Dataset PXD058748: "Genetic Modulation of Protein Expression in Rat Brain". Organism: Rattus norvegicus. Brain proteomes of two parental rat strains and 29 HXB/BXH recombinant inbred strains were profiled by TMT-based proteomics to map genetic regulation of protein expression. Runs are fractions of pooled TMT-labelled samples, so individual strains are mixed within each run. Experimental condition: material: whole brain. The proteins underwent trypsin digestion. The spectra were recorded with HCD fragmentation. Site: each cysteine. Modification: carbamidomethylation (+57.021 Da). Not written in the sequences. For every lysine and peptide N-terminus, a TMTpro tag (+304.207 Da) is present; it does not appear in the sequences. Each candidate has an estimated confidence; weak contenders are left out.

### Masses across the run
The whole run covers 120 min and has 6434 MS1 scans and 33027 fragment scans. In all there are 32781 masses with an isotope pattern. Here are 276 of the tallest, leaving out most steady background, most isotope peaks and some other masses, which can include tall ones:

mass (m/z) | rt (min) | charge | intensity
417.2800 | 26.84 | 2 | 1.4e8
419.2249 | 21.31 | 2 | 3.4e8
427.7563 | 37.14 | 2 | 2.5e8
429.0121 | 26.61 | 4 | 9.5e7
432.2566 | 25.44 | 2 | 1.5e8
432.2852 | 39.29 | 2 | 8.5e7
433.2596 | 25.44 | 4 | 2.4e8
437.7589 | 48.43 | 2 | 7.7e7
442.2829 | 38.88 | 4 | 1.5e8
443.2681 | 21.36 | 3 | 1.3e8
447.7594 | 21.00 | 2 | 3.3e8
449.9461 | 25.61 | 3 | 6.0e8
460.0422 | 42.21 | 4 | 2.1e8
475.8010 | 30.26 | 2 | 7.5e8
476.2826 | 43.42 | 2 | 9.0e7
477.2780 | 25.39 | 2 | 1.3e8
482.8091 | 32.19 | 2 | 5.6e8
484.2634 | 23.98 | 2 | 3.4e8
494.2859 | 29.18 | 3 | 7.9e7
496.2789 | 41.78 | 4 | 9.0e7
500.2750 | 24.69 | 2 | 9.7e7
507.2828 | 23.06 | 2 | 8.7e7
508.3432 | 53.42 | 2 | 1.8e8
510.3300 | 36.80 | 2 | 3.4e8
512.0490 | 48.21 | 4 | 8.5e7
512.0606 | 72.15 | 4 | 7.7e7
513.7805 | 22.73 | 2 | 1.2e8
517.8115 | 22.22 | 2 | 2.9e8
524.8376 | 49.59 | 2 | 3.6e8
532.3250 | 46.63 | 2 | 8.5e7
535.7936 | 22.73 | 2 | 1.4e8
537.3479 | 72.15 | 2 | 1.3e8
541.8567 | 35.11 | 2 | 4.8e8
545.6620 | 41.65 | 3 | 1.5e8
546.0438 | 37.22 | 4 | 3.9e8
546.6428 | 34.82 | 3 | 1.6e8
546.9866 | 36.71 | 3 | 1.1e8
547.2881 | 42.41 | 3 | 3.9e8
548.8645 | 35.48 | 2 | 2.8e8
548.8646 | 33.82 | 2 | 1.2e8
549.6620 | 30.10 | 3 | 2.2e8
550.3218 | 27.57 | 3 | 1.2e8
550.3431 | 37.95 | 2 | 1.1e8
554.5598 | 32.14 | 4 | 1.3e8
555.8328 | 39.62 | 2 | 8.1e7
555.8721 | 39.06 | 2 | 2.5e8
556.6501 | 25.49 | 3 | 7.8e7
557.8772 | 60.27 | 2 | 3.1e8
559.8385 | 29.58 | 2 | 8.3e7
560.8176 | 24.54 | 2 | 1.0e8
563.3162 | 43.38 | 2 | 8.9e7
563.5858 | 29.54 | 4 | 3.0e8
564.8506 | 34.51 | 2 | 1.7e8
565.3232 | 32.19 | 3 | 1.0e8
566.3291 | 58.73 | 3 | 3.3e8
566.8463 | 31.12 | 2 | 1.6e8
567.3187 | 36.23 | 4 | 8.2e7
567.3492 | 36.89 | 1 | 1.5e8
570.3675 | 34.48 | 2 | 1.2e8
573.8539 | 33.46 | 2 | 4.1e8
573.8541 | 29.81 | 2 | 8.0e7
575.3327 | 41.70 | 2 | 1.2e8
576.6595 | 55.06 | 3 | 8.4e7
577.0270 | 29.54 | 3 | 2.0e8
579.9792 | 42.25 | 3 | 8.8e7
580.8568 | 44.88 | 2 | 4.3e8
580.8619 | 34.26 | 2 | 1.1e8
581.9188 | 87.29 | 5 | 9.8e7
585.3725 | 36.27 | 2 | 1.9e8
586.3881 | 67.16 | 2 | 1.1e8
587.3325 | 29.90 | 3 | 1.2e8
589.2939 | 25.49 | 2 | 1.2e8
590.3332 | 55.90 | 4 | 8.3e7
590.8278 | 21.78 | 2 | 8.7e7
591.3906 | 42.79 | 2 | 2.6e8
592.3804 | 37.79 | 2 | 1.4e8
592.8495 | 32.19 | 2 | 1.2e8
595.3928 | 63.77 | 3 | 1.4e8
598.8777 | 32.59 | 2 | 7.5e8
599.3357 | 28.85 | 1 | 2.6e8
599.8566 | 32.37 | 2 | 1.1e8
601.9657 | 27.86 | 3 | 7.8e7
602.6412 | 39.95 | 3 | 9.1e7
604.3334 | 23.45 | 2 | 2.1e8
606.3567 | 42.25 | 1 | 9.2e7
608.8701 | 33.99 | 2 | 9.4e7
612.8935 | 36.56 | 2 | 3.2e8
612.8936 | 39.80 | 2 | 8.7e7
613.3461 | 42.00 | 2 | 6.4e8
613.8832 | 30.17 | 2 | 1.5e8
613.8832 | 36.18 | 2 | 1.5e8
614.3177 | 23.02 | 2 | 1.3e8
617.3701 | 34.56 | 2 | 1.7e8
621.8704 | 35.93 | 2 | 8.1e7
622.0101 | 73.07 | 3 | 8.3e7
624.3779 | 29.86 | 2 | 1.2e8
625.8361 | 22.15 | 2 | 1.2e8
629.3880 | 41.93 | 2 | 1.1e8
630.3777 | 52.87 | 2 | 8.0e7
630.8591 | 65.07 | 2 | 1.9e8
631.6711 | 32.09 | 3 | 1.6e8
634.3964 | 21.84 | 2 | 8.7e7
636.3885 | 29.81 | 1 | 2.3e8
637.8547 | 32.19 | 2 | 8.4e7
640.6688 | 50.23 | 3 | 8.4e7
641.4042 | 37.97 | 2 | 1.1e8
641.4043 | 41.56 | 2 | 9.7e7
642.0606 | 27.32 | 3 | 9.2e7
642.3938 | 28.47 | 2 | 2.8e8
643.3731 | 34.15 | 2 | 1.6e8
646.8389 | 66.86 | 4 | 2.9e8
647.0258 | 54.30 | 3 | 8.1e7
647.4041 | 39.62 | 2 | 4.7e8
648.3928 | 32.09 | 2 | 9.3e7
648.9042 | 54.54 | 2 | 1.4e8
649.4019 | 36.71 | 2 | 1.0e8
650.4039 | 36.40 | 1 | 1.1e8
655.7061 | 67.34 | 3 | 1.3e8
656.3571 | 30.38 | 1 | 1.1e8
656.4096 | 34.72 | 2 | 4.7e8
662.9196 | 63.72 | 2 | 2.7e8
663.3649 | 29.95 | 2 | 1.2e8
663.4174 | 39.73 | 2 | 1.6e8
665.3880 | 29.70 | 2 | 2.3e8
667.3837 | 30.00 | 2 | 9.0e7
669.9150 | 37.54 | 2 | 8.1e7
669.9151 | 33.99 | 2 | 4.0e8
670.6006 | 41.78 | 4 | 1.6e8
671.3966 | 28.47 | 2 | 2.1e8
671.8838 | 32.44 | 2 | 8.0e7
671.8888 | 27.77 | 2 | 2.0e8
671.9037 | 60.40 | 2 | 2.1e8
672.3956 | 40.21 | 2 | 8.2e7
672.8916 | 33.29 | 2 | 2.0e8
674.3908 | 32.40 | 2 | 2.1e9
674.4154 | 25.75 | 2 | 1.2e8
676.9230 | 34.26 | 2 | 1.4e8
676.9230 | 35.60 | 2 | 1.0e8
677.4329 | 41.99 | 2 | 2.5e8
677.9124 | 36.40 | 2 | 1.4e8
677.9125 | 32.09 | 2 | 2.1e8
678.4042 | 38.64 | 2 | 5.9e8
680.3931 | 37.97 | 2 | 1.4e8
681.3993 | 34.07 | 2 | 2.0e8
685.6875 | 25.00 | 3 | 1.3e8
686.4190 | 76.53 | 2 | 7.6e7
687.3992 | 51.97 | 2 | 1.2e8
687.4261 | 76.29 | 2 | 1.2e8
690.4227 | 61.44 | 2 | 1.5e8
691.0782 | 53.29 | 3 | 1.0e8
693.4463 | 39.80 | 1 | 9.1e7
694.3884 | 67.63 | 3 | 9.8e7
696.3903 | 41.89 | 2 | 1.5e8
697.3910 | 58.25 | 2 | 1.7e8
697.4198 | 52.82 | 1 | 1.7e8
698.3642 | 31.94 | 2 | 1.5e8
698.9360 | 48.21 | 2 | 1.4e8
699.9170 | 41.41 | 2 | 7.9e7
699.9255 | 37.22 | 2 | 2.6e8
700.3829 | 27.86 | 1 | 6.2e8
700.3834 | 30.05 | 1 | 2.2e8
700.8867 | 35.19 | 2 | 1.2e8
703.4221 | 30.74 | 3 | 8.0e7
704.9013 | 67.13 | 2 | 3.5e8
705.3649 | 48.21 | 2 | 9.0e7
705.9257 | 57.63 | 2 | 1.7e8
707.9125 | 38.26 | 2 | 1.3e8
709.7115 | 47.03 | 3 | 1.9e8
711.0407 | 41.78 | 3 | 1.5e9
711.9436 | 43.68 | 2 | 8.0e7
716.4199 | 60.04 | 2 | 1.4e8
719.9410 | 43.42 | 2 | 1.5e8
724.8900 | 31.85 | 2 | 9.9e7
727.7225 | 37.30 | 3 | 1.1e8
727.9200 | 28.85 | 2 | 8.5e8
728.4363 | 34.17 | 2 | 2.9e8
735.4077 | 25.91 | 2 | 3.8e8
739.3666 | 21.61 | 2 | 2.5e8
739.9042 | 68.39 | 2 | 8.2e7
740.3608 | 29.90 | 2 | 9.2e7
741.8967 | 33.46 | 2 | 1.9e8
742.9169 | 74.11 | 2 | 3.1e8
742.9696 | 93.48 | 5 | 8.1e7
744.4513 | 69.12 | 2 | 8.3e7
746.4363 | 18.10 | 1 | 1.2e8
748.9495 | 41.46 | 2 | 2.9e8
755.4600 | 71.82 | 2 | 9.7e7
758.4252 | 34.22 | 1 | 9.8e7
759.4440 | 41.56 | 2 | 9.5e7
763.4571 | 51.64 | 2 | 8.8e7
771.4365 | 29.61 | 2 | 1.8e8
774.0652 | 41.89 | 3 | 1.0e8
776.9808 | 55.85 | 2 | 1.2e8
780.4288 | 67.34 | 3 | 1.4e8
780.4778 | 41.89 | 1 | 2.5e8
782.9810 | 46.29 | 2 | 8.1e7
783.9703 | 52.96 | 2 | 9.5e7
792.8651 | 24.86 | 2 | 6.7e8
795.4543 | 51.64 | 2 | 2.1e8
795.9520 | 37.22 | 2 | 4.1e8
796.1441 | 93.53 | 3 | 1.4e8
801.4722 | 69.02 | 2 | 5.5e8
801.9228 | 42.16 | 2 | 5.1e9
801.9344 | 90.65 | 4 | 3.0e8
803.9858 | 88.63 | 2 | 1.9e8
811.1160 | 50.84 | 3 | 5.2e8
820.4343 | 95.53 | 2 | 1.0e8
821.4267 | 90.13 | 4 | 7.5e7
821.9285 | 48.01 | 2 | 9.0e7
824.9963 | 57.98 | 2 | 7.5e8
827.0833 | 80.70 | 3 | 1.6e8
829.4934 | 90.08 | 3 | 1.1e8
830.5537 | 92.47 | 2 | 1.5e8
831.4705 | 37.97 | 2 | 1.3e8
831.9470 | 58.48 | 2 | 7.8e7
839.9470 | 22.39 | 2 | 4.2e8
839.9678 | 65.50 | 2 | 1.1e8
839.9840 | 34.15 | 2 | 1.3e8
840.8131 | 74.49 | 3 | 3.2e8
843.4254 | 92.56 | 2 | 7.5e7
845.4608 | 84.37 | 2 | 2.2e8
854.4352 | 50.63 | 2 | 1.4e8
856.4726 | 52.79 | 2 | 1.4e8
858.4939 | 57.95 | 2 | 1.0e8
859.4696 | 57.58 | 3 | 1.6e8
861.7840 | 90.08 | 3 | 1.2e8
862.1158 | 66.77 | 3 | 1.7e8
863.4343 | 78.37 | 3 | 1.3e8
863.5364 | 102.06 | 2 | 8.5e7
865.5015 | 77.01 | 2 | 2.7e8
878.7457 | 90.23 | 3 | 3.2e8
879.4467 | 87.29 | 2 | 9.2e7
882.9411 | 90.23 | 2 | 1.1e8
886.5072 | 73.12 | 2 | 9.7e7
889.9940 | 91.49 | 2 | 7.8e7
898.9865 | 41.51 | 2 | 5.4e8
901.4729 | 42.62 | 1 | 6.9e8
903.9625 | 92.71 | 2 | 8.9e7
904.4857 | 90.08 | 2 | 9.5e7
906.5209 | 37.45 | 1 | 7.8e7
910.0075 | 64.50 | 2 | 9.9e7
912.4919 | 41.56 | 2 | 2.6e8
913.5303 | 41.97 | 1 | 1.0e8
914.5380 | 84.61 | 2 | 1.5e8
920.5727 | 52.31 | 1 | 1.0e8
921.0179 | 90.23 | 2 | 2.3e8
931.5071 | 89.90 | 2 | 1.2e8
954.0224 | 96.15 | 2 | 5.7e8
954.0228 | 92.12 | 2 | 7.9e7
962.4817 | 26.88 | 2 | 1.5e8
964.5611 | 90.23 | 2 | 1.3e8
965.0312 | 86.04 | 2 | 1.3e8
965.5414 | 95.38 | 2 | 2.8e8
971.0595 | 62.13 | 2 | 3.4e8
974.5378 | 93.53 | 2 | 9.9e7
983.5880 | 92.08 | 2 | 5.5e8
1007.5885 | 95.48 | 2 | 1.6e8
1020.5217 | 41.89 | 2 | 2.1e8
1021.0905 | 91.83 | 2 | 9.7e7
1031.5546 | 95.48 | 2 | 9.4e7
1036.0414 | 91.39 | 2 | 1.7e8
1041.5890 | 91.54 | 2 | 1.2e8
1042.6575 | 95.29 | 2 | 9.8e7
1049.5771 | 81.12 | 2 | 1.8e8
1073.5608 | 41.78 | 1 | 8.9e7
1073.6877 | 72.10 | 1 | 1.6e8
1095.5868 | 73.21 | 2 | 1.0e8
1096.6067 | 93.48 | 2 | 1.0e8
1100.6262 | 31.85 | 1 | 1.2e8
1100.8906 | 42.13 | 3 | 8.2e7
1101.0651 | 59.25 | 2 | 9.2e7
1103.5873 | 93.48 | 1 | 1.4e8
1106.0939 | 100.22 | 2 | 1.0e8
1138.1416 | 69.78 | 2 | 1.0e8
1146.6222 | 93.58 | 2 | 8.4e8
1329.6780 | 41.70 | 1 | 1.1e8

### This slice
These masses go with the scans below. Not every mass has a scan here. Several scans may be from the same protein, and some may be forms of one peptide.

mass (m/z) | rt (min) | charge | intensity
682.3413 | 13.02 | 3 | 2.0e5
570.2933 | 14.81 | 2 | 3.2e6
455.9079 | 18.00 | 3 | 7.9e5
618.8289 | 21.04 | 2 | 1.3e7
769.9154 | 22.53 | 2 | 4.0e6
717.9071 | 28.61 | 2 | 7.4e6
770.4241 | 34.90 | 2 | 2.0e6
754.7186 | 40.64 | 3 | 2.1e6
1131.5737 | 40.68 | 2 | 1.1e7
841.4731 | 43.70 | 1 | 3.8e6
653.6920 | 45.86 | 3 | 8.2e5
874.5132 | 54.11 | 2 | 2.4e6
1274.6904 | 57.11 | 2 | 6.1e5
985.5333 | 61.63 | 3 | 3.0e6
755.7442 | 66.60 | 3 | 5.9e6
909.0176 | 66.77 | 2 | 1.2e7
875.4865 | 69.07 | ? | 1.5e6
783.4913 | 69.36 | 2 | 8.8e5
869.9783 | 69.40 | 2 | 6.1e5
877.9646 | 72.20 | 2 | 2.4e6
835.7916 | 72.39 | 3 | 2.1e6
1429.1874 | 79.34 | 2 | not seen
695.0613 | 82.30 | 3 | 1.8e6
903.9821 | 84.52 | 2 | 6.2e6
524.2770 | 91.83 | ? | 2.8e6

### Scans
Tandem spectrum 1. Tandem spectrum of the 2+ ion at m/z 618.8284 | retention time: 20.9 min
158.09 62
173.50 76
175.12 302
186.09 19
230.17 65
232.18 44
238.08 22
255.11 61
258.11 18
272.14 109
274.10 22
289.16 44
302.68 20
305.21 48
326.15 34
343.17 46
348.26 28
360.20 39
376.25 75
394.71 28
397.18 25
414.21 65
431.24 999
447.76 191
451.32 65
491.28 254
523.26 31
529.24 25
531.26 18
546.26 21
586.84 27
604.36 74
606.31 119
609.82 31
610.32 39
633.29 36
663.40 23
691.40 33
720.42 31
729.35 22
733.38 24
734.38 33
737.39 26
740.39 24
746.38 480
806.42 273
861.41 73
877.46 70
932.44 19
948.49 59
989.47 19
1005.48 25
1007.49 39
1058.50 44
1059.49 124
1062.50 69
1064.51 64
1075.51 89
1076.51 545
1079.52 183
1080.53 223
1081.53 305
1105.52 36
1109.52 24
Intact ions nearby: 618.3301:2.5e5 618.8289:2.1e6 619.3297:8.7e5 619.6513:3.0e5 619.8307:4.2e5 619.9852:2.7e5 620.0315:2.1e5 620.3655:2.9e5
Putative peptide: AETAEAANR
P(correct): 70%
Competing matches: -
Source protein: Guanylate-binding protein 2 (Gbp2, Q63663), if the peptide is right
Annotated peaks: y(1)-NH3+ (158.09), y(1)+ (175.12), y(2)-NH3+ (272.14), y(2)+ (289.16), whole tag (305.21), y(3)-NH3+ (343.17), a(1)+ (348.26), y(3)+ (360.20), b(1)+ (376.25), y(4)-NH3+ (414.21), y(4)+ (431.24), p-H2O++ (609.82), p-NH3++ (610.32), b(5)+ (806.42), y(8)+ (861.41), b(6)+ (877.46), b(7)+ (948.49)

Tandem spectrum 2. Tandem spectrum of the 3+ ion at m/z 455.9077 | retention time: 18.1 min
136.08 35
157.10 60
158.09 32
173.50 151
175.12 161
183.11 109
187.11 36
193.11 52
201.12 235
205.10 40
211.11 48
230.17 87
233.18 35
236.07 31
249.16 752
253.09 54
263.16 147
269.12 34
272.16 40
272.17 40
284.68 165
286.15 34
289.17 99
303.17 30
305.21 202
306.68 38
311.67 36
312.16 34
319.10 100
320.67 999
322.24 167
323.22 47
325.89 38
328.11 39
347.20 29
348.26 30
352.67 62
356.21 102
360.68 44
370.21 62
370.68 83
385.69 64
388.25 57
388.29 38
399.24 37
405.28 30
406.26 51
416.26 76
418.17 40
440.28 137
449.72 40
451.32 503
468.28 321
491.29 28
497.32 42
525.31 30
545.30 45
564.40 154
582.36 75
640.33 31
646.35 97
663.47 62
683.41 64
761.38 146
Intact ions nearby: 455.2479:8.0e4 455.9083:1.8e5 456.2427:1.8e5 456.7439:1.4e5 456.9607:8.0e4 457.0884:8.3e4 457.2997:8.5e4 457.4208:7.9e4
Putative peptide: YHDTELQR
P(correct): 90%
Competing matches: -
Source protein: GRAM domain containing 1B (Gramd1b, A0ABK0LIC7)
Annotated peaks: immonium Y (136.08), y(1)-NH3+ (158.09), y(1)+ (175.12), y(2)-NH3+ (286.15), b(2)++ (303.17), whole tag (305.21), b(3)++ (360.68), y(3)-NH3+ (399.24), y(3)+ (416.26), a(1)+ (440.28), y(7)++ (449.72), b(1)+ (468.28), y(4)+ (545.30), y(5)+ (646.35), y(6)+ (761.38)

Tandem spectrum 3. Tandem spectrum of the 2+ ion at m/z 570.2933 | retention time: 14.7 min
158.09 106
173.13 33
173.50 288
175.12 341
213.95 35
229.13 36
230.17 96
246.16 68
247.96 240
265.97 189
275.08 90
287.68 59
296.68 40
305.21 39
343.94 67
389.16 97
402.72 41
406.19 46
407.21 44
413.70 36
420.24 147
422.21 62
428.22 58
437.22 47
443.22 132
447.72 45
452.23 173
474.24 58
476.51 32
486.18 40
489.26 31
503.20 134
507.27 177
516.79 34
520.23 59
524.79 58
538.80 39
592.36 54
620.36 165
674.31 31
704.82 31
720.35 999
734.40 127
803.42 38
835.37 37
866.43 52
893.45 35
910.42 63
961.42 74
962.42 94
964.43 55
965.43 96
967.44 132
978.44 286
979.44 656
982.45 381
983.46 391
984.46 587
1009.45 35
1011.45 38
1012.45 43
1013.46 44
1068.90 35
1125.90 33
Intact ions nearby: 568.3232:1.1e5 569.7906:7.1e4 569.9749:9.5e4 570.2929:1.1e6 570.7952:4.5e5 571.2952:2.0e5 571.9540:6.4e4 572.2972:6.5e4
Putative peptide: DSINCAR
P(correct): 99%
Competing matches: -
Source protein: ubiquitinyl hydrolase 1 (Usp9x, A0A0G2K2C7)
Annotated peaks: y(1)-NH3+ (158.09), y(1)+ (175.12), y(2)-NH3+ (229.13), y(2)+ (246.16), whole tag (305.21), y(3)-NH3+ (389.16), y(3)+ (406.19), b(1)+ (420.24), b(2)-H2O+ (489.26), y(4)-NH3+ (503.20), b(2)+ (507.27), y(4)+ (520.23), a(3)+ (592.36), b(3)+ (620.36), y(6)+ (720.35), b(4)+ (734.40)

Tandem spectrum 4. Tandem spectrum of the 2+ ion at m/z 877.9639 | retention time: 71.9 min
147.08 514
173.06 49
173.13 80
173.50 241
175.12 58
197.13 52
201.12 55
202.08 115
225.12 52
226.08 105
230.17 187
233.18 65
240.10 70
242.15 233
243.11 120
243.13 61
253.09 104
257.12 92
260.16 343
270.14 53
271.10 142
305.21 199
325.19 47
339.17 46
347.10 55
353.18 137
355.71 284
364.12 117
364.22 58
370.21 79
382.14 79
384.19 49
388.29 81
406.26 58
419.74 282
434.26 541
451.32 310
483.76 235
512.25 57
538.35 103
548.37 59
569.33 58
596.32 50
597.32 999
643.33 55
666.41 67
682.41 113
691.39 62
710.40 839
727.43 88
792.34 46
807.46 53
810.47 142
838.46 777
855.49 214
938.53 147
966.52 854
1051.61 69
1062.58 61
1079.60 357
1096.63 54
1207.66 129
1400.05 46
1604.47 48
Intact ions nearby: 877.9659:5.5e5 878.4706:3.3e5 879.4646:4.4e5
Putative peptide: EYLQQLQNSSLQ
P(correct): 99%
Competing matches: -
Source protein: Cysteine--tRNA ligase, cytoplasmic (Cars1, A6HYC6)
Annotated peaks: y(1)+ (147.08), int(SL-CO) (173.13), int(SL) (201.12), int(NS) (202.08), y(2)-H2O+ (242.15), int(QN) (243.11), y(2)-NH3+ (243.13), int(QQ) (257.12), y(2)+ (260.16), whole tag (305.21), int(LQQ) (370.21), a(1)+ (406.26), b(1)+ (434.26), a(2)+ (569.33), b(2)+ (597.32), a(3)+ (682.41), b(3)+ (710.40), a(4)+ (810.47), b(4)+ (838.46), a(5)+ (938.53), b(5)+ (966.52), a(6)+ (1051.61), b(6)-NH3+ (1062.58), b(6)+ (1079.60), b(7)+ (1207.66)

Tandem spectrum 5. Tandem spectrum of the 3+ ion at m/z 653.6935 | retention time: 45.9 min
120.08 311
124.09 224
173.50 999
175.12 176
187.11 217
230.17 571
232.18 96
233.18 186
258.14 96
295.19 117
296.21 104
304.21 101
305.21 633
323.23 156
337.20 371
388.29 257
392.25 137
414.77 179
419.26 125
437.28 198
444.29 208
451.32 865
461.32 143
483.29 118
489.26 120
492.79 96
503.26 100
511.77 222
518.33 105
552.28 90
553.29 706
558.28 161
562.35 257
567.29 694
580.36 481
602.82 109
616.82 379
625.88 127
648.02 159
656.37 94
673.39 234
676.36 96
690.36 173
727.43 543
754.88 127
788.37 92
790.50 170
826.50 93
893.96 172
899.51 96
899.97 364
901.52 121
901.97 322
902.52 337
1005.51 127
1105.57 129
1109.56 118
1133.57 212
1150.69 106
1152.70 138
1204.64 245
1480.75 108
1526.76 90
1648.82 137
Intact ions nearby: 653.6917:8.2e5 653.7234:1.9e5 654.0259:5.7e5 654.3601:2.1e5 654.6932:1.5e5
Putative peptide: RPDMNSQVFEK
P(correct): 99%
Competing matches: -
Source protein: MIA SH3 domain ER export factor 3 (Mia3, A0ABK0LMS4)
Annotated peaks: immonium F (120.08), whole tag (305.21), b(3)++ (337.20), y(1)+ (451.32), b(1)+ (461.32), b(6)++ (503.26), b(7)-H2O++ (558.28), y(2)-H2O+ (562.35), b(7)++ (567.29), y(2)+ (580.36), b(8)++ (616.82), p-NH3+++ (648.02), b(3)-NH3+ (656.37), b(3)+ (673.39), b(9)++ (690.36), y(3)+ (727.43), b(10)++ (754.88), y(4)+ (826.50), b(6)+ (1005.51), a(7)+ (1105.57), b(7)+ (1133.57), y(10)-H2O+ (1480.75)

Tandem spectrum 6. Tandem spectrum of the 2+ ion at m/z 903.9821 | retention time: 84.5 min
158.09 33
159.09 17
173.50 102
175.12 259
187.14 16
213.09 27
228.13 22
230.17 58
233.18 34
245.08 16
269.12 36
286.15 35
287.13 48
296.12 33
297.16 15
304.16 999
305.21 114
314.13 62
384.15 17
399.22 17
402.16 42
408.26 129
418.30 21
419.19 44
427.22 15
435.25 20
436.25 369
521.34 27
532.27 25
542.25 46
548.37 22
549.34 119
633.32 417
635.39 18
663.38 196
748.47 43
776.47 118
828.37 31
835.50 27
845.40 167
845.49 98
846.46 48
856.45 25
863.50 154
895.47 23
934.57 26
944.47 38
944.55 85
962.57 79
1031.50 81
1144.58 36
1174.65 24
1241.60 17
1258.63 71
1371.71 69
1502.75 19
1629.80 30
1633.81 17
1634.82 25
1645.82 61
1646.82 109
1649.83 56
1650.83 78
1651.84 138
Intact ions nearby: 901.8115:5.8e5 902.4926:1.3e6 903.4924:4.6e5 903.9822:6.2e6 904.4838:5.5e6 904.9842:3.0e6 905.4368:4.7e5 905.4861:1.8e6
Putative peptide: MINLSVPDTIDER
P(correct): 99%
Competing matches: -
Source protein: Plastin-3 (Pls3, Q63598)
Annotated peaks: y(1)-NH3+ (158.09), y(1)+ (175.12), int(PD) (213.09), int(IN) (228.13), int(DE) (245.08), y(2)-H2O+ (286.15), y(2)-NH3+ (287.13), int(PDT-H2O) (296.12), y(2)+ (304.16), whole tag (305.21), int(PDT) (314.13), y(3)-NH3+ (402.16), a(1)+ (408.26), y(3)+ (419.19), int(PDTI) (427.22), b(1)+ (436.25), a(2)+ (521.34), y(4)+ (532.27), int(PDTID) (542.25), b(2)+ (549.34), y(5)+ (633.32), a(3)+ (635.39), b(3)+ (663.38), a(4)+ (748.47), b(4)+ (776.47), y(7)-NH3+ (828.37), a(5)+ (835.50), y(7)+ (845.40), b(5)-H2O+ (845.49), b(5)-NH3+ (846.46), b(5)+ (863.50), p-NH3++ (895.47), a(6)+ (934.57), y(8)+ (944.47), b(6)-H2O+ (944.55), b(6)+ (962.57), y(9)+ (1031.50), y(10)+ (1144.58), b(8)+ (1174.65), y(11)-NH3+ (1241.60), y(11)+ (1258.63), y(12)+ (1371.71)

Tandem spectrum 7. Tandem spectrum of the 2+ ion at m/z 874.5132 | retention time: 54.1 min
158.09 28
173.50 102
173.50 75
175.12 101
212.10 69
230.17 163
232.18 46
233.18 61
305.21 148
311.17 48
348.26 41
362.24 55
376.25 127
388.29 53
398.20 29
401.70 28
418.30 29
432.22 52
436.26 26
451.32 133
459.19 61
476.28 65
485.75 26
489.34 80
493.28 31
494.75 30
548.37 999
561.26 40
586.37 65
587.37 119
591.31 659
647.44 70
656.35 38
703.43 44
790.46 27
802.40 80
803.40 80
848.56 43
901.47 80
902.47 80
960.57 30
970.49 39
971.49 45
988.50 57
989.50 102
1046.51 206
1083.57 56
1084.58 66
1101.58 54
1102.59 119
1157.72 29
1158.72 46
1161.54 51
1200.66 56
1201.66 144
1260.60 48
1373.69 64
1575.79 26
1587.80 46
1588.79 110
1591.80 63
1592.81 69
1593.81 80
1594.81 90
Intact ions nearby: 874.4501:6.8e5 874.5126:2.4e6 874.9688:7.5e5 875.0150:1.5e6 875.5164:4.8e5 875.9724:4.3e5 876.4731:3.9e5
Putative peptide: GNDPNVSLVPK
P(correct): 99%
Competing matches: -
Source protein: Protein PRRC2A (Prrc2a, Q6MG48)
Annotated peaks: int(PN) (212.10), whole tag (305.21), int(PNV) (311.17), b(1)+ (362.24), int(PNVS) (398.20), y(1)+ (451.32), b(2)+ (476.28), y(2)+ (548.37), b(3)+ (591.31), y(3)+ (647.44), b(5)+ (802.40), b(5)+ isotope (803.40), b(6)+ (901.47), b(6)+ isotope (902.47), b(7)-H2O+ (970.49), b(7)-H2O+ isotope (971.49), b(7)+ (988.50), b(8)-H2O+ (1083.57), b(8)-H2O+ isotope (1084.58), b(8)+ (1101.58), y(8)+ (1157.72), b(9)+ (1200.66)
Looks chimeric with: AIVDSVAVEEQER/2 at m/z 874.97, with y(1)+ (175.12), y(3)+ (432.22), b(2)+ (489.34), y(4)+ (561.26), b(4)+ (703.43), b(5)+ (790.46), b(7)+ (960.57), y(9)+ (1046.51), y(10)+ (1161.54), y(11)+ (1260.60), y(12)+ (1373.69)

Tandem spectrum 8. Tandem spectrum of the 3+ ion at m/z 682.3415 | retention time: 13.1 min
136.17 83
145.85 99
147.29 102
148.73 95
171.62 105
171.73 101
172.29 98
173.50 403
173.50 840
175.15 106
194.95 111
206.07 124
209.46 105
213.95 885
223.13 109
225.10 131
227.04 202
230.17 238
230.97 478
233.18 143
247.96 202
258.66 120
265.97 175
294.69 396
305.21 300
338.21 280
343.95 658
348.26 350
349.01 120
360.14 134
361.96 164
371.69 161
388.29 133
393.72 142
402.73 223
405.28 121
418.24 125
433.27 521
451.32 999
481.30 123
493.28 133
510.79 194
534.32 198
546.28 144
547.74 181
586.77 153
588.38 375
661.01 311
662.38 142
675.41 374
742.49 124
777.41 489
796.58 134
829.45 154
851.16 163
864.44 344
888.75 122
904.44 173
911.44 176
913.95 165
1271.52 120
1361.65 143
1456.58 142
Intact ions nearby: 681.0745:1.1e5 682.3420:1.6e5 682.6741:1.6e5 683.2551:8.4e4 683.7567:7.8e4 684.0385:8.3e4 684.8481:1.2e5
Putative peptide: QTQDSM(ox)TEESHK
P(correct): 99%
Competing matches: -
Source protein: SPARC-like protein 1 (Sparcl1, P24054)
Annotated peaks: y(2)++ (294.69), whole tag (305.21), y(3)++ (338.21), int(TEE) (360.14), y(4)-H2O++ (393.72), y(4)++ (402.73), a(1)+ (405.28), b(1)+ (433.27), y(1)+ (451.32), b(2)+ (534.32), y(2)+ (588.38), p-CH4SO+++ (661.01), b(3)+ (662.38), y(3)+ (675.41), b(4)+ (777.41), b(5)+ (864.44)

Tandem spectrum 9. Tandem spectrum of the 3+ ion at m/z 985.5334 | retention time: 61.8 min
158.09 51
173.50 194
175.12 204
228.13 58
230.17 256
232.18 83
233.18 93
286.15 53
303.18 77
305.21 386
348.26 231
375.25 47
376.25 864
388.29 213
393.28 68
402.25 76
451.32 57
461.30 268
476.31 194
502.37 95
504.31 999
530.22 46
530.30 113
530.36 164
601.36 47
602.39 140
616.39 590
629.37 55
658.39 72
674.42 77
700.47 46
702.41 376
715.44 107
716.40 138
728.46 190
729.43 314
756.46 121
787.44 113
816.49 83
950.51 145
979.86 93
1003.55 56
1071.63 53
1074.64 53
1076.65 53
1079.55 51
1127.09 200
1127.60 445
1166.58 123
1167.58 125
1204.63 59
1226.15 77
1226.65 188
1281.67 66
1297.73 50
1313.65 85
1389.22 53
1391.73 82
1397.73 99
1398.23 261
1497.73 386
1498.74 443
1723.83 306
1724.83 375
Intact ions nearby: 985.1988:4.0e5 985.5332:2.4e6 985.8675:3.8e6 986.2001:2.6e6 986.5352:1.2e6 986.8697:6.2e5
Putative peptide: AQPTPKPEPSFSEYASVQVQR
P(correct): 99%
Competing matches: -
Source protein: Tyrosine-protein phosphatase non-receptor type substrate 1 (Sirpa, P97710)
Annotated peaks: y(1)-NH3+ (158.09), y(1)+ (175.12), int(VQ) (228.13), y(2)-NH3+ (286.15), y(2)+ (303.18), whole tag (305.21), a(1)+ (348.26), b(1)+ (376.25), y(3)+ (402.25), a(2)+ (476.31), int(PK-CO) (502.37), b(2)+ (504.31), y(4)+ (530.30), int(PK) (530.36), b(3)+ (601.36), b(6)++ (616.39), y(5)+ (629.37), a(4)+ (674.42), b(4)+ (702.41), y(6)+ (716.40), int(PTPK) (728.46), b(8)++ (729.43), int(PKPE) (756.46), y(7)+ (787.44), y(8)+ (950.51), p-NH3+++ (979.86), y(9)+ (1079.55), y(17)++ (1127.09), y(17)++ isotope (1127.60), y(10)+ (1166.58), y(10)+ isotope (1167.58), b(17)-NH3++ (1204.63), y(19)++ (1226.15), y(19)++ isotope (1226.65), y(20)-NH3++ (1281.67), y(11)+ (1313.65), y(13)+ (1497.73), y(13)+ isotope (1498.74), y(15)+ (1723.83), y(15)+ isotope (1724.83)

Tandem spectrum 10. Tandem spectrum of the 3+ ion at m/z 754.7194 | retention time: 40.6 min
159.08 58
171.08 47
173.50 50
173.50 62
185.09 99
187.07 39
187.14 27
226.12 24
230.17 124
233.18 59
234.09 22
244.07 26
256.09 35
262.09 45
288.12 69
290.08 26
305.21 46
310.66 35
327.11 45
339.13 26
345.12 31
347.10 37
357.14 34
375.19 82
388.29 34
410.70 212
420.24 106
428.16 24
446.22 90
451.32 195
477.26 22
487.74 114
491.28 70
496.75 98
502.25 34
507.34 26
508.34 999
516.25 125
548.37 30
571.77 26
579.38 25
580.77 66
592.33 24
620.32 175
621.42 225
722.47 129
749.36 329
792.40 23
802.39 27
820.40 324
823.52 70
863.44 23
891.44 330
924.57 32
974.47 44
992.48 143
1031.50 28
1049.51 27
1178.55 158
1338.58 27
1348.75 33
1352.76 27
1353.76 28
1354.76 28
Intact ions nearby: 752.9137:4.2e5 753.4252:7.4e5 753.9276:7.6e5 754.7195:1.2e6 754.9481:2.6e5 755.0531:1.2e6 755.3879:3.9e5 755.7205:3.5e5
Putative peptide: DAEEAATGECTTTLGK
P(correct): 99%
Competing matches: -
Source protein: T-kininogen 2 (P08932) (or a close relative)
Annotated peaks: int(TG) (159.08), int(GE) (187.07), int(CT-CO) (234.09), int(CT-H2O) (244.07), int(CT) (262.09), int(TGE) (288.12), int(EC) (290.08), whole tag (305.21), int(GEC) (347.10), b(1)+ (420.24), y(1)+ (451.32), b(2)+ (491.28), y(2)+ (508.34), a(3)+ (592.33), b(3)+ (620.32), y(3)+ (621.42), y(4)+ (722.47), b(4)+ (749.36), a(5)+ (792.40), b(5)-H2O+ (802.39), b(5)+ (820.40), y(5)+ (823.52), a(6)+ (863.44), b(6)+ (891.44), y(6)+ (924.57), b(7)-H2O+ (974.47), b(7)+ (992.48), b(8)-H2O+ (1031.50), b(8)+ (1049.51), b(9)+ (1178.55), b(10)+ (1338.58)

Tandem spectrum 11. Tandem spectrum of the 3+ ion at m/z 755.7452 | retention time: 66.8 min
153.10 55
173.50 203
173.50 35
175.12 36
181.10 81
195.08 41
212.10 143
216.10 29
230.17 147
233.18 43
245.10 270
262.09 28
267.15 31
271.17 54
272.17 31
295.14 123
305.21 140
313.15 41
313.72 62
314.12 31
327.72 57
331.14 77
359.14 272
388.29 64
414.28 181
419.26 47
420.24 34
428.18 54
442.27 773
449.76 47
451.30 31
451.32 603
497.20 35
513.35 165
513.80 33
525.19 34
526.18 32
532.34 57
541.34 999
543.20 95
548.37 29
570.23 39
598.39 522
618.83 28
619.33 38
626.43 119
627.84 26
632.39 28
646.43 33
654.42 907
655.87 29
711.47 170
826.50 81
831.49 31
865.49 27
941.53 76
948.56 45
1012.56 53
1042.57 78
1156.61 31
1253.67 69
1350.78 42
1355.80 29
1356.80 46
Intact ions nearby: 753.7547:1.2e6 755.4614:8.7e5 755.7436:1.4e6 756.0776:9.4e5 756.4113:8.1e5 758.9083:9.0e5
Putative peptide: HVIPM(ox)NPNTDDLFK
P(correct): 99%
Competing matches: -
Source protein: Plastin-3 (Pls3, Q63598)
Annotated peaks: int(NP) (212.10), int(NT) (216.10), int(PM(ox)) (245.10), int(M(ox)N) (262.09), b(2)++ (271.17), int(PNT-H2O) (295.14), whole tag (305.21), int(PNT) (313.15), b(3)++ (327.72), int(PM(ox)N) (359.14), a(1)+ (414.28), int(PNTD) (428.18), b(1)+ (442.27), b(5)++ (449.76), y(1)+ (451.32), a(2)+ (513.35), b(2)+ (541.34), int(PNTDD) (543.20), int(PM(ox)NPN) (570.23), y(2)+ (598.39), y(8)-NH3++ (618.83), y(8)-NH3++ isotope (619.33), a(3)+ (626.43), b(3)+ (654.42), y(3)+ (711.47), y(4)+ (826.50), y(5)+ (941.53), b(6)-CH4SO+ (948.56), b(6)+ (1012.56), y(6)+ (1042.57), y(7)+ (1156.61), y(8)+ (1253.67)

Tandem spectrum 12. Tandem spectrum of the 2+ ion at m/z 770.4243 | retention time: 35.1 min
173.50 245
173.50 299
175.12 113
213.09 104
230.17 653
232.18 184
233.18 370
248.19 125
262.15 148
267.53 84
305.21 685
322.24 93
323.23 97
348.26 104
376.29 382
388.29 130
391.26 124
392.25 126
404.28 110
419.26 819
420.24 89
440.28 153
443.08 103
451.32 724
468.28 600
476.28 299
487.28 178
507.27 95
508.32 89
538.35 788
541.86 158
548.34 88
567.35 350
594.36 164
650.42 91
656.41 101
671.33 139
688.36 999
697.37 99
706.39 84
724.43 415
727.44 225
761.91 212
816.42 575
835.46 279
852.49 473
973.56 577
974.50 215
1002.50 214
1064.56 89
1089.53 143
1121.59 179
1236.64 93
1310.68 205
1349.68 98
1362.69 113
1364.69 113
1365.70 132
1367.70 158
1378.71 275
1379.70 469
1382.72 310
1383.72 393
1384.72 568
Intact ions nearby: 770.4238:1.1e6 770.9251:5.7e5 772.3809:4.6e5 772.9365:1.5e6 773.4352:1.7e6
Putative peptide: NGPDQWSK
P(correct): 99%
Competing matches: -
Source protein: Carbonic anhydrase 1 (Ca1, B0BNN3)
Annotated peaks: whole tag (305.21), a(1)+ (391.26), b(1)+ (419.26), y(1)+ (451.32), b(2)+ (476.28), y(2)+ (538.35), b(4)-NH3+ (671.33), b(4)+ (688.36), y(3)+ (724.43), p-NH3++ (761.91), b(5)+ (816.42), y(4)-NH3+ (835.46), y(4)+ (852.49), a(6)+ (974.50), b(6)+ (1002.50), y(6)+ (1064.56), b(7)+ (1089.53), y(7)+ (1121.59)

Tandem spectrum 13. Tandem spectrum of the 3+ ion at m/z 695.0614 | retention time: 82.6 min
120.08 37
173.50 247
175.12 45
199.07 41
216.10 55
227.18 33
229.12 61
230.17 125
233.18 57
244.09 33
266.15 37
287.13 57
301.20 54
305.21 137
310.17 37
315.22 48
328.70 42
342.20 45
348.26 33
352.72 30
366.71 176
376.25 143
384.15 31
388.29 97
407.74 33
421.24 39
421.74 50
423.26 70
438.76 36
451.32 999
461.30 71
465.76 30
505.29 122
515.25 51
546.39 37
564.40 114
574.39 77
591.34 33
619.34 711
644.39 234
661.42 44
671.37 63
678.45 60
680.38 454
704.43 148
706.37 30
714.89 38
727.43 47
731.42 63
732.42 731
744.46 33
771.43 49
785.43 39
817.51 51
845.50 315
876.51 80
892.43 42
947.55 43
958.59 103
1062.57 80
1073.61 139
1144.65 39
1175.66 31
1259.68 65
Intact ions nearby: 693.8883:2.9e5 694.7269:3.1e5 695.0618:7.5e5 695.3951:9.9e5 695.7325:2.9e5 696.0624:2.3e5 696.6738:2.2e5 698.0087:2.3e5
Putative peptide: AENLLLDNSMNIK
P(correct): 99%
Competing matches: -
Source protein: non-specific serine/threonine protein kinase (Sik2, E9PSK5)
Annotated peaks: int(EN-CO) (216.10), int(LL) (227.18), int(LD) (229.12), int(EN) (244.09), whole tag (305.21), int(LLD) (342.20), a(1)+ (348.26), b(1)+ (376.25), y(1)+ (451.32), b(2)+ (505.29), y(2)-H2O+ (546.39), y(2)+ (564.40), a(3)+ (591.34), b(3)+ (619.34), y(3)-NH3+ (661.42), y(3)+ (678.45), a(4)+ (704.43), b(4)+ (732.42), a(5)+ (817.51), b(5)+ (845.50), b(6)+ (958.59), b(7)+ (1073.61)

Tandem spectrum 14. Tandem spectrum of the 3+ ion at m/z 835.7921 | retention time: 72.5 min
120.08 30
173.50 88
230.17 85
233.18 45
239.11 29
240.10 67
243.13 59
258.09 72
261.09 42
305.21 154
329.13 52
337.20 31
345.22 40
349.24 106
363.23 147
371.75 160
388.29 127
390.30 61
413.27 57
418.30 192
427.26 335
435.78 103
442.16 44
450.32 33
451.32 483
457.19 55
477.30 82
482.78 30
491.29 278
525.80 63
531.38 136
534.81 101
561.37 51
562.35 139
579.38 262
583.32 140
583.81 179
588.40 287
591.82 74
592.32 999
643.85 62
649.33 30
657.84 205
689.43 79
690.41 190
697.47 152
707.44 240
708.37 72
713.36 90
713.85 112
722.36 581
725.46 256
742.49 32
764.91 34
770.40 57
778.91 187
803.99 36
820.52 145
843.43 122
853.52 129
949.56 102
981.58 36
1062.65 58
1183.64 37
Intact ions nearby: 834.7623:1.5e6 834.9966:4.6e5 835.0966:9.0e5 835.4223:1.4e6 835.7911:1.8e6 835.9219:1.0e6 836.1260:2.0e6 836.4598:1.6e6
Putative peptide: LLGHQQSDMELEIQQK
P(correct): 99%
Competing matches: -
Source protein: Isoleucine--tRNA ligase, mitochondrial (Iars2, A0A0G2K261)
Annotated peaks: int(EL) (243.13), int(ME) (261.09), whole tag (305.21), b(4)++ (363.23), a(1)+ (390.30), b(1)+ (418.30), b(5)++ (427.26), y(1)+ (451.32), b(6)-NH3++ (482.78), b(6)++ (491.29), b(7)-H2O++ (525.80), b(2)+ (531.38), b(7)++ (534.81), y(2)-H2O+ (561.37), y(2)-NH3+ (562.35), y(2)+ (579.38), b(8)-H2O++ (583.32), b(8)-NH3++ (583.81), b(3)+ (588.40), b(8)++ (592.32), b(9)-NH3++ (649.33), b(9)++ (657.84), y(3)-H2O+ (689.43), y(3)-NH3+ (690.41), a(4)+ (697.47), y(3)+ (707.44), b(10)-H2O++ (713.36), b(10)-NH3++ (713.85), b(10)++ (722.36), b(4)+ (725.46), b(11)-NH3++ (770.40), b(11)++ (778.91), y(4)+ (820.52), b(12)++ (843.43), b(5)+ (853.52), y(5)+ (949.56), b(6)+ (981.58), y(6)+ (1062.65), b(8)+ (1183.64)

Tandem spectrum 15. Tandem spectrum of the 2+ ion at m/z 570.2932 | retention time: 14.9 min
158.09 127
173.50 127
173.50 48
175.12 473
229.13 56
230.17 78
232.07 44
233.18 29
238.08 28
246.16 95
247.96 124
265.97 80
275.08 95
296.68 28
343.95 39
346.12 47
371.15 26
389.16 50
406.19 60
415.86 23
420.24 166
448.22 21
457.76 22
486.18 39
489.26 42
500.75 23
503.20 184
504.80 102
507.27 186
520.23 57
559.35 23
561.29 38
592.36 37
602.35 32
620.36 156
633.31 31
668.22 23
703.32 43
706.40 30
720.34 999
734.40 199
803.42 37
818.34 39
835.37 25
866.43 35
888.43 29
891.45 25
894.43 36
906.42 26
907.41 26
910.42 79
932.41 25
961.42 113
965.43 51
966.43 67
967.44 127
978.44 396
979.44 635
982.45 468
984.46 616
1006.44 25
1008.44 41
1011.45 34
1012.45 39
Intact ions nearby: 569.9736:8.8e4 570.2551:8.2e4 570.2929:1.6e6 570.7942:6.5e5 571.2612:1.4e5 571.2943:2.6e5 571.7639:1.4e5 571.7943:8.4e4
Same precursor as scan 3 and at about the same time. The peaks in common include scan 3's b(2)+, b(3)+, b(4)+, y(1)+, y(2)+, y(3)+, y(4)+ and y(6)+.
Putative peptide: DSINCAR
P(correct): 99%
Competing matches: -
Source protein: ubiquitinyl hydrolase 1 (Usp9x, A0A0G2K2C7)
Annotated peaks: y(1)-NH3+ (158.09), y(1)+ (175.12), y(2)-NH3+ (229.13), int(CA) (232.07), y(2)+ (246.16), int(NC) (275.08), int(NCA) (346.12), y(3)-NH3+ (389.16), y(3)+ (406.19), b(1)+ (420.24), b(2)-H2O+ (489.26), y(4)-NH3+ (503.20), b(2)+ (507.27), y(4)+ (520.23), p-H2O++ (561.29), a(3)+ (592.36), b(3)-H2O+ (602.35), b(3)+ (620.36), y(5)+ (633.31), y(6)-NH3+ (703.32), a(4)+ (706.40), y(6)+ (720.34), b(4)+ (734.40), a(5)+ (866.43), b(5)+ (894.43)

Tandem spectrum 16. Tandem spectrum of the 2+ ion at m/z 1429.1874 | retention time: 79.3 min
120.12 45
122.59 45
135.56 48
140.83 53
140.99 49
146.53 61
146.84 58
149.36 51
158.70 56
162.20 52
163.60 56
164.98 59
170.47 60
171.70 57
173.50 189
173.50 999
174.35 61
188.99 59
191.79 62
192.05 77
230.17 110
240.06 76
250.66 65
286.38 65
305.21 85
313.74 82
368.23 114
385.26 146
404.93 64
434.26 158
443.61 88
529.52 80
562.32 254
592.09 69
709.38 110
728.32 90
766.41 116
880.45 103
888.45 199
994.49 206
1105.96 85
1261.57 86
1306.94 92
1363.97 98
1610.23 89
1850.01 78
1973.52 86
Putative peptide: EQFGNNPFSSLAGNSDNSSSQPLR
P(correct): 90%
Competing matches: -
Source protein: Ubiquilin-4 (Ubqln4, D4A3P1)
Annotated peaks: whole tag (305.21), y(3)-NH3+ (368.23), y(3)+ (385.26), b(1)+ (434.26), b(2)+ (562.32), b(3)+ (709.38), b(4)+ (766.41), b(5)+ (880.45), y(8)+ (888.45), b(6)+ (994.49), y(12)+ (1261.57)

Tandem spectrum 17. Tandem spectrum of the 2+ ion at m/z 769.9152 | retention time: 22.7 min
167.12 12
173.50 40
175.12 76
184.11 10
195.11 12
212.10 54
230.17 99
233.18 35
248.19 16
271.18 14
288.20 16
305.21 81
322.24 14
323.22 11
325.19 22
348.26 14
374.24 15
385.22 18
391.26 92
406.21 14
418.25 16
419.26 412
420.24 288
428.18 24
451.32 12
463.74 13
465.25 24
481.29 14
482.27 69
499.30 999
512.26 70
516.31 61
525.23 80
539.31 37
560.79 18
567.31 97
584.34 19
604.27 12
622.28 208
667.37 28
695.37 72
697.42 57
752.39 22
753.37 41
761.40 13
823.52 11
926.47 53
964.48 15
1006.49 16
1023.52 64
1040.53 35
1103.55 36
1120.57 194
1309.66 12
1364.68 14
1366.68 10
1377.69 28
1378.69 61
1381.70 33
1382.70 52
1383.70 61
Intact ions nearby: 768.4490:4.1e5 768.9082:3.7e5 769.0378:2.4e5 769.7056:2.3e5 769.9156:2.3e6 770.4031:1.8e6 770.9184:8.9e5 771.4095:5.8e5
Putative peptide: NPPPNTDPNLR
P(correct): 99%
Competing matches: -
Source protein: Far upstream element binding protein 3 (Fubp3, G3V829)
Annotated peaks: int(PP-CO) (167.12), y(1)+ (175.12), int(PN-CO) (184.11), int(PP) (195.11), int(PN) (212.10), y(2)-NH3+ (271.18), y(2)+ (288.20), whole tag (305.21), int(PNL) (325.19), y(3)-NH3+ (385.22), a(1)+ (391.26), y(7)-H2O++ (406.21), b(1)+ (419.26), int(PNTD) (428.18), y(8)++ (463.74), y(4)-H2O+ (481.29), y(4)-NH3+ (482.27), y(4)+ (499.30), y(9)++ (512.26), b(2)+ (516.31), int(PPNTD) (525.23), y(10)++ (560.79), int(PPPNTD) (622.28), p-NH3++ (761.40), y(8)+ (926.47), y(9)-NH3+ (1006.49), y(9)+ (1023.52), b(7)+ (1040.53), y(10)-NH3+ (1103.55), y(10)+ (1120.57)

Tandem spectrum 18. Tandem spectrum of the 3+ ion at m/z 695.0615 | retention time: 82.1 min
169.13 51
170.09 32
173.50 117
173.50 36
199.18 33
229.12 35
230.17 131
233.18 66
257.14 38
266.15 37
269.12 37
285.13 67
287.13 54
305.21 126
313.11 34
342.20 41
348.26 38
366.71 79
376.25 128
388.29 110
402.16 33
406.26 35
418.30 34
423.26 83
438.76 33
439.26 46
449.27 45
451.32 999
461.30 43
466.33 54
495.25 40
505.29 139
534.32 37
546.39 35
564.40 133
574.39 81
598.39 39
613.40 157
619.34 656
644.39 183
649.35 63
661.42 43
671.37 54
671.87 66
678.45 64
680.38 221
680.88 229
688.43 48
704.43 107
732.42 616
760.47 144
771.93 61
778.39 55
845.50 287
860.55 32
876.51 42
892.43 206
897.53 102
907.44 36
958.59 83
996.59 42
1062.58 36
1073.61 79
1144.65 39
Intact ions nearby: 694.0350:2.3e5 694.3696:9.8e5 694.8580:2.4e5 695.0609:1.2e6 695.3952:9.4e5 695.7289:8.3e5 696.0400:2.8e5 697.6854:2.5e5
The same precursor as scan 13. The peaks in common include that scan's b(3)+, b(4)+, b(5)+, b(6)+, b(7)+, y(1)+, y(2)+ and y(3)+.
Putative peptide: AENLLLDNSMNIK
P(correct): 99%
Competing matches: -
Source protein: non-specific serine/threonine protein kinase (Sik2, E9PSK5)
Annotated peaks: int(LD) (229.12), whole tag (305.21), int(LLD) (342.20), a(1)+ (348.26), b(1)+ (376.25), y(1)+ (451.32), b(2)+ (505.29), y(2)-H2O+ (546.39), y(2)+ (564.40), b(3)+ (619.34), y(3)-NH3+ (661.42), y(3)+ (678.45), a(4)+ (704.43), b(4)+ (732.42), b(5)+ (845.50), b(6)+ (958.59), b(7)+ (1073.61)

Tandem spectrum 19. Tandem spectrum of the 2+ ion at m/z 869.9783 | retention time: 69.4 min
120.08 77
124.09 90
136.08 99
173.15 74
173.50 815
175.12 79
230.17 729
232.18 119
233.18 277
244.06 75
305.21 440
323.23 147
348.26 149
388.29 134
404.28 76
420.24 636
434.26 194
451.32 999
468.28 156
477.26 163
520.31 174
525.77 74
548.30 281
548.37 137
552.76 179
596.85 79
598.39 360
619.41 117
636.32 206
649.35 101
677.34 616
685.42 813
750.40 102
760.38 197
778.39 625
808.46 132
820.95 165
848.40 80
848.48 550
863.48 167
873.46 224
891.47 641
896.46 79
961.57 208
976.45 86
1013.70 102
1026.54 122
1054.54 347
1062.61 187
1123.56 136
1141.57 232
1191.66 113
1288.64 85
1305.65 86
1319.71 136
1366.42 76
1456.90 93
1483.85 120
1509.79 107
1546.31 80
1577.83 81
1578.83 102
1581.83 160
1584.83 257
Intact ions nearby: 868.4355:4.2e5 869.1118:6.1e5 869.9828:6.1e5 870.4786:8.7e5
Putative peptide: DGAETLYSFK
P(correct): 99%
Competing matches: -
Source protein: T-kininogen 2 (P08932) (or a close relative)
Annotated peaks: immonium F (120.08), immonium Y (136.08), whole tag (305.21), b(1)+ (420.24), y(1)+ (451.32), b(2)+ (477.26), a(3)+ (520.31), b(3)+ (548.30), y(2)+ (598.39), a(4)+ (649.35), b(4)+ (677.34), y(3)+ (685.42), a(5)+ (750.40), b(5)-H2O+ (760.38), b(5)+ (778.39), y(4)+ (848.48), a(6)+ (863.48), b(6)-H2O+ (873.46), b(6)+ (891.47), y(5)+ (961.57), a(7)+ (1026.54), b(7)+ (1054.54), y(6)+ (1062.61), b(8)-H2O+ (1123.56), b(8)+ (1141.57), y(7)+ (1191.66), b(9)+ (1288.64), y(9)+ (1319.71)

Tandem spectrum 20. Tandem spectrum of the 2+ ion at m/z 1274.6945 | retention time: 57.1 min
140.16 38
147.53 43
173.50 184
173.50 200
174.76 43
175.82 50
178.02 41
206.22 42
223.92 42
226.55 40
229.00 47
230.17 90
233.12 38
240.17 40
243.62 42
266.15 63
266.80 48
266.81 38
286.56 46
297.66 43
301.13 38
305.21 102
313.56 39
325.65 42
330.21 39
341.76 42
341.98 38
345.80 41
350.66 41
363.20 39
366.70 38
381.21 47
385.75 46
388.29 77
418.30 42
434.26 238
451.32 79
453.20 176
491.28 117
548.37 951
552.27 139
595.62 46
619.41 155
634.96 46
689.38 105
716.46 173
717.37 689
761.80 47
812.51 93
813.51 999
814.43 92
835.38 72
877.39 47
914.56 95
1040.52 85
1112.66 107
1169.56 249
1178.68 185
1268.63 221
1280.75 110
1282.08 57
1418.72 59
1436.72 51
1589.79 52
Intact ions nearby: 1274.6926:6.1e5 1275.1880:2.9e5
Putative peptide: EGPEPPEEVPAPTTPPAPK
P(correct): 99%
Competing matches: -
Source protein: Protein PRRC2A (Prrc2a, Q6MG48)
Annotated peaks: int(PAP) (266.15), whole tag (305.21), int(PPAP) (363.20), b(1)+ (434.26), y(1)+ (451.32), int(EPPE) (453.20), b(2)+ (491.28), y(2)+ (548.37), int(PPEEV) (552.27), y(3)+ (619.41), a(4)+ (689.38), y(4)+ (716.46), b(4)+ (717.37), y(5)+ (813.51), b(5)+ (814.43), y(6)+ (914.56), b(7)+ (1040.52), y(8)+ (1112.66), b(8)+ (1169.56), b(9)+ (1268.63), y(10)+ (1280.75), b(11)+ (1436.72)

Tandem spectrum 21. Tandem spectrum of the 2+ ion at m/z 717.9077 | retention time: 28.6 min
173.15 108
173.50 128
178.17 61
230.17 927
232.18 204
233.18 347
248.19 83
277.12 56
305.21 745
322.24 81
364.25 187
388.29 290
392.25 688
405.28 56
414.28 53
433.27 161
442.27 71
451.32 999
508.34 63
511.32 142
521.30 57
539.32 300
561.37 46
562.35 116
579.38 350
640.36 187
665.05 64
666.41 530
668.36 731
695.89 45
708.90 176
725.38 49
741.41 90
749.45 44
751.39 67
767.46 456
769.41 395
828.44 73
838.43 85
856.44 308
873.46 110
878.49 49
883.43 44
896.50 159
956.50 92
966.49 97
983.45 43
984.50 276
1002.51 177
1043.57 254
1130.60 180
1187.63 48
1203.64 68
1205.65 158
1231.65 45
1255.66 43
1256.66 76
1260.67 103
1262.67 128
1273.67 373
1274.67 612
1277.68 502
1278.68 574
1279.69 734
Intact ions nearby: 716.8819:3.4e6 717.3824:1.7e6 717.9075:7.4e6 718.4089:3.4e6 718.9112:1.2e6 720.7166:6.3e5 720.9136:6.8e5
Putative peptide: SFETSQK
P(correct): 99%
Competing matches: -
Source protein: MIA SH3 domain ER export factor 3 (Mia3, A0ABK0LMS4)
Annotated peaks: int(FE) (277.12), whole tag (305.21), a(1)+ (364.25), b(1)+ (392.25), y(1)+ (451.32), a(2)+ (511.32), b(2)-H2O+ (521.30), b(2)+ (539.32), y(2)-H2O+ (561.37), y(2)-NH3+ (562.35), y(2)+ (579.38), a(3)+ (640.36), y(3)+ (666.41), b(3)+ (668.36), p-H2O++ (708.90), a(4)+ (741.41), y(4)-H2O+ (749.45), b(4)-H2O+ (751.39), y(4)+ (767.46), b(4)+ (769.41), a(5)+ (828.44), b(5)-H2O+ (838.43), b(5)+ (856.44), y(5)-H2O+ (878.49), y(5)+ (896.50), a(6)+ (956.50), b(6)-H2O+ (966.49), b(6)+ (984.50), y(6)+ (1043.57)

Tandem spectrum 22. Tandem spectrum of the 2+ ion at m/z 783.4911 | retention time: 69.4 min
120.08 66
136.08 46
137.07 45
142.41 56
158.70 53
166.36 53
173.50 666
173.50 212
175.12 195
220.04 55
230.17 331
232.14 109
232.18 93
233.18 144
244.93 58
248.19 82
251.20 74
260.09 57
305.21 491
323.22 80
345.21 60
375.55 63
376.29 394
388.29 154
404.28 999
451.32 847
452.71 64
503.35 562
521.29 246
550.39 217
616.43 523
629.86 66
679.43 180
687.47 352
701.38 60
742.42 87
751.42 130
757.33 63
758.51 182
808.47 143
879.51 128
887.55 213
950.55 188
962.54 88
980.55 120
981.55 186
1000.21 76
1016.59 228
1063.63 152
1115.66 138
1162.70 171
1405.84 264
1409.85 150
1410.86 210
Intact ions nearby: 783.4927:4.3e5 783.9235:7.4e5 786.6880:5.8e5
Putative peptide: VVLAAEEVK
P(correct): 99%
Competing matches: -
Source protein: MIA SH3 domain ER export factor 3 (Mia3, A0ABK0LMS4)
Annotated peaks: whole tag (305.21), a(1)+ (376.29), b(1)+ (404.28), y(1)+ (451.32), b(2)+ (503.35), y(2)+ (550.39), b(3)+ (616.43), y(3)+ (679.43), b(4)+ (687.47), b(5)+ (758.51), y(4)+ (808.47), y(5)+ (879.51), b(6)+ (887.55), y(6)+ (950.55), b(7)+ (1016.59), y(7)+ (1063.63), b(8)+ (1115.66), y(8)+ (1162.70)

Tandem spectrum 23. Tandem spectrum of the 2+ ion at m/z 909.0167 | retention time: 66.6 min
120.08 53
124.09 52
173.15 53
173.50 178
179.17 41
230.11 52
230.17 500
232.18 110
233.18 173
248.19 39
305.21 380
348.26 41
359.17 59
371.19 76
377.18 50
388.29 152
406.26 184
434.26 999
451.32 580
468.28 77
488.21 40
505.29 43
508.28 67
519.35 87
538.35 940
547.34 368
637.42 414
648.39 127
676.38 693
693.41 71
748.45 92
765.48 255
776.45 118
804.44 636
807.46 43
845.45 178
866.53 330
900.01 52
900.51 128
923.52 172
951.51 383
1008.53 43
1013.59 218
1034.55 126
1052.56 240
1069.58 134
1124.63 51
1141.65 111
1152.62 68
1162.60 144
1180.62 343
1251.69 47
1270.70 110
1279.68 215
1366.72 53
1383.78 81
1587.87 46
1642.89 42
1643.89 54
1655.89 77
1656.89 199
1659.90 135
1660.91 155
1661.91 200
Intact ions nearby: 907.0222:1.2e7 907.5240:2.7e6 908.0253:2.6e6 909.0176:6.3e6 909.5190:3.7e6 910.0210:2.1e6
Putative peptide: ELEQFTQVSK
P(correct): 99%
Competing matches: -
Source protein: NADH dehydrogenase [ubiquinone] 1 beta subcomplex subunit 10 (Ndufb10, A6HCX0)
Annotated peaks: immonium F (120.08), int(TQ) (230.11), whole tag (305.21), int(QFT-H2O) (359.17), int(LEQ) (371.19), int(QFT) (377.18), a(1)+ (406.26), b(1)+ (434.26), y(1)+ (451.32), a(2)+ (519.35), y(2)+ (538.35), b(2)+ (547.34), y(3)+ (637.42), a(3)+ (648.39), b(3)+ (676.38), y(4)-NH3+ (748.45), y(4)+ (765.48), a(4)+ (776.45), b(4)+ (804.44), y(5)+ (866.53), p-H2O++ (900.01), p-NH3++ (900.51), a(5)+ (923.52), b(5)+ (951.51), y(6)+ (1013.59), b(6)-H2O+ (1034.55), b(6)+ (1052.56), y(7)-NH3+ (1124.63), y(7)+ (1141.65), a(7)+ (1152.62), b(7)-H2O+ (1162.60), b(7)+ (1180.62), a(8)+ (1251.69), y(8)+ (1270.70), b(8)+ (1279.68), b(9)+ (1366.72), y(9)+ (1383.78)

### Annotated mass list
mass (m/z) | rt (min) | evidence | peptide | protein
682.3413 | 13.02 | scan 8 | QTQDSM(ox)TEESHK | Sparcl1
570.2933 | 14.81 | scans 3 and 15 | DSINCAR | Usp9x
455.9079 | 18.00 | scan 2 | YHDTELQR | Gramd1b
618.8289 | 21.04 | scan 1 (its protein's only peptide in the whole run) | AETAEAANR (uncertain) | Gbp2, if the peptide is right (rests on one peptide)
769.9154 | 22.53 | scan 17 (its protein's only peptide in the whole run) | NPPPNTDPNLR | Fubp3 (rests on one peptide)
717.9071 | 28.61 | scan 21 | SFETSQK | Mia3
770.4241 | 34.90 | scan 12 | NGPDQWSK | Ca1
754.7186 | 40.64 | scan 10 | DAEEAATGECTTTLGK | T-kininogen 2 (P08932) (or a close relative)
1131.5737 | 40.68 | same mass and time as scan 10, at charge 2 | DAEEAATGECTTTLGK | T-kininogen 2 (P08932) (or a close relative)
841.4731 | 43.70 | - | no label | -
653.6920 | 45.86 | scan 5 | RPDMNSQVFEK | Mia3
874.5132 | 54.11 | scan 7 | GNDPNVSLVPK | Prrc2a
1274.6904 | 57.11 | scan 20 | EGPEPPEEVPAPTTPPAPK | Prrc2a
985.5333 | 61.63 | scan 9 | AQPTPKPEPSFSEYASVQVQR | Sirpa
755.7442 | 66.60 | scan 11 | HVIPM(ox)NPNTDDLFK | Pls3
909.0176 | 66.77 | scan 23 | ELEQFTQVSK | Ndufb10
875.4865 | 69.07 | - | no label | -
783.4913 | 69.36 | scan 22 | VVLAAEEVK | Mia3
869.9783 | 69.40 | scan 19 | DGAETLYSFK | T-kininogen 2 (P08932) (or a close relative)
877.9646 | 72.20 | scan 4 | EYLQQLQNSSLQ | Cars1
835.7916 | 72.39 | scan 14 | LLGHQQSDMELEIQQK | Iars2
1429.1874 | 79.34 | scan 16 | EQFGNNPFSSLAGNSDNSSSQPLR | Ubqln4
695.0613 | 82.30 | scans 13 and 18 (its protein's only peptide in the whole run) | AENLLLDNSMNIK | Sik2 (rests on one peptide)
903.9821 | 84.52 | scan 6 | MINLSVPDTIDER | Pls3
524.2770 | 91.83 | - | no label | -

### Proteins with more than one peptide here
- Scans 5, 21 and 22: 3 peptides of MIA SH3 domain ER export factor 3 (Mia3, A0ABK0LMS4). These scans cover residues 740-750, 1449-1455 and 1625-1633 of its 1968 residues.
- Scans 6 and 11: 2 peptides of Plastin-3 (Pls3, Q63598). These scans cover residues 145-158 and 169-181 of its 630 residues.
- Scans 7 and 20: 2 peptides of Protein PRRC2A (Prrc2a, Q6MG48). These scans cover residues 71-81 and 596-614 of its 2161 residues.
- Scans 10 and 19: 2 peptides of T-kininogen 2 (P08932). These scans cover residues 66-75 and 98-113 of its 430 residues. Each could also come from a close relative.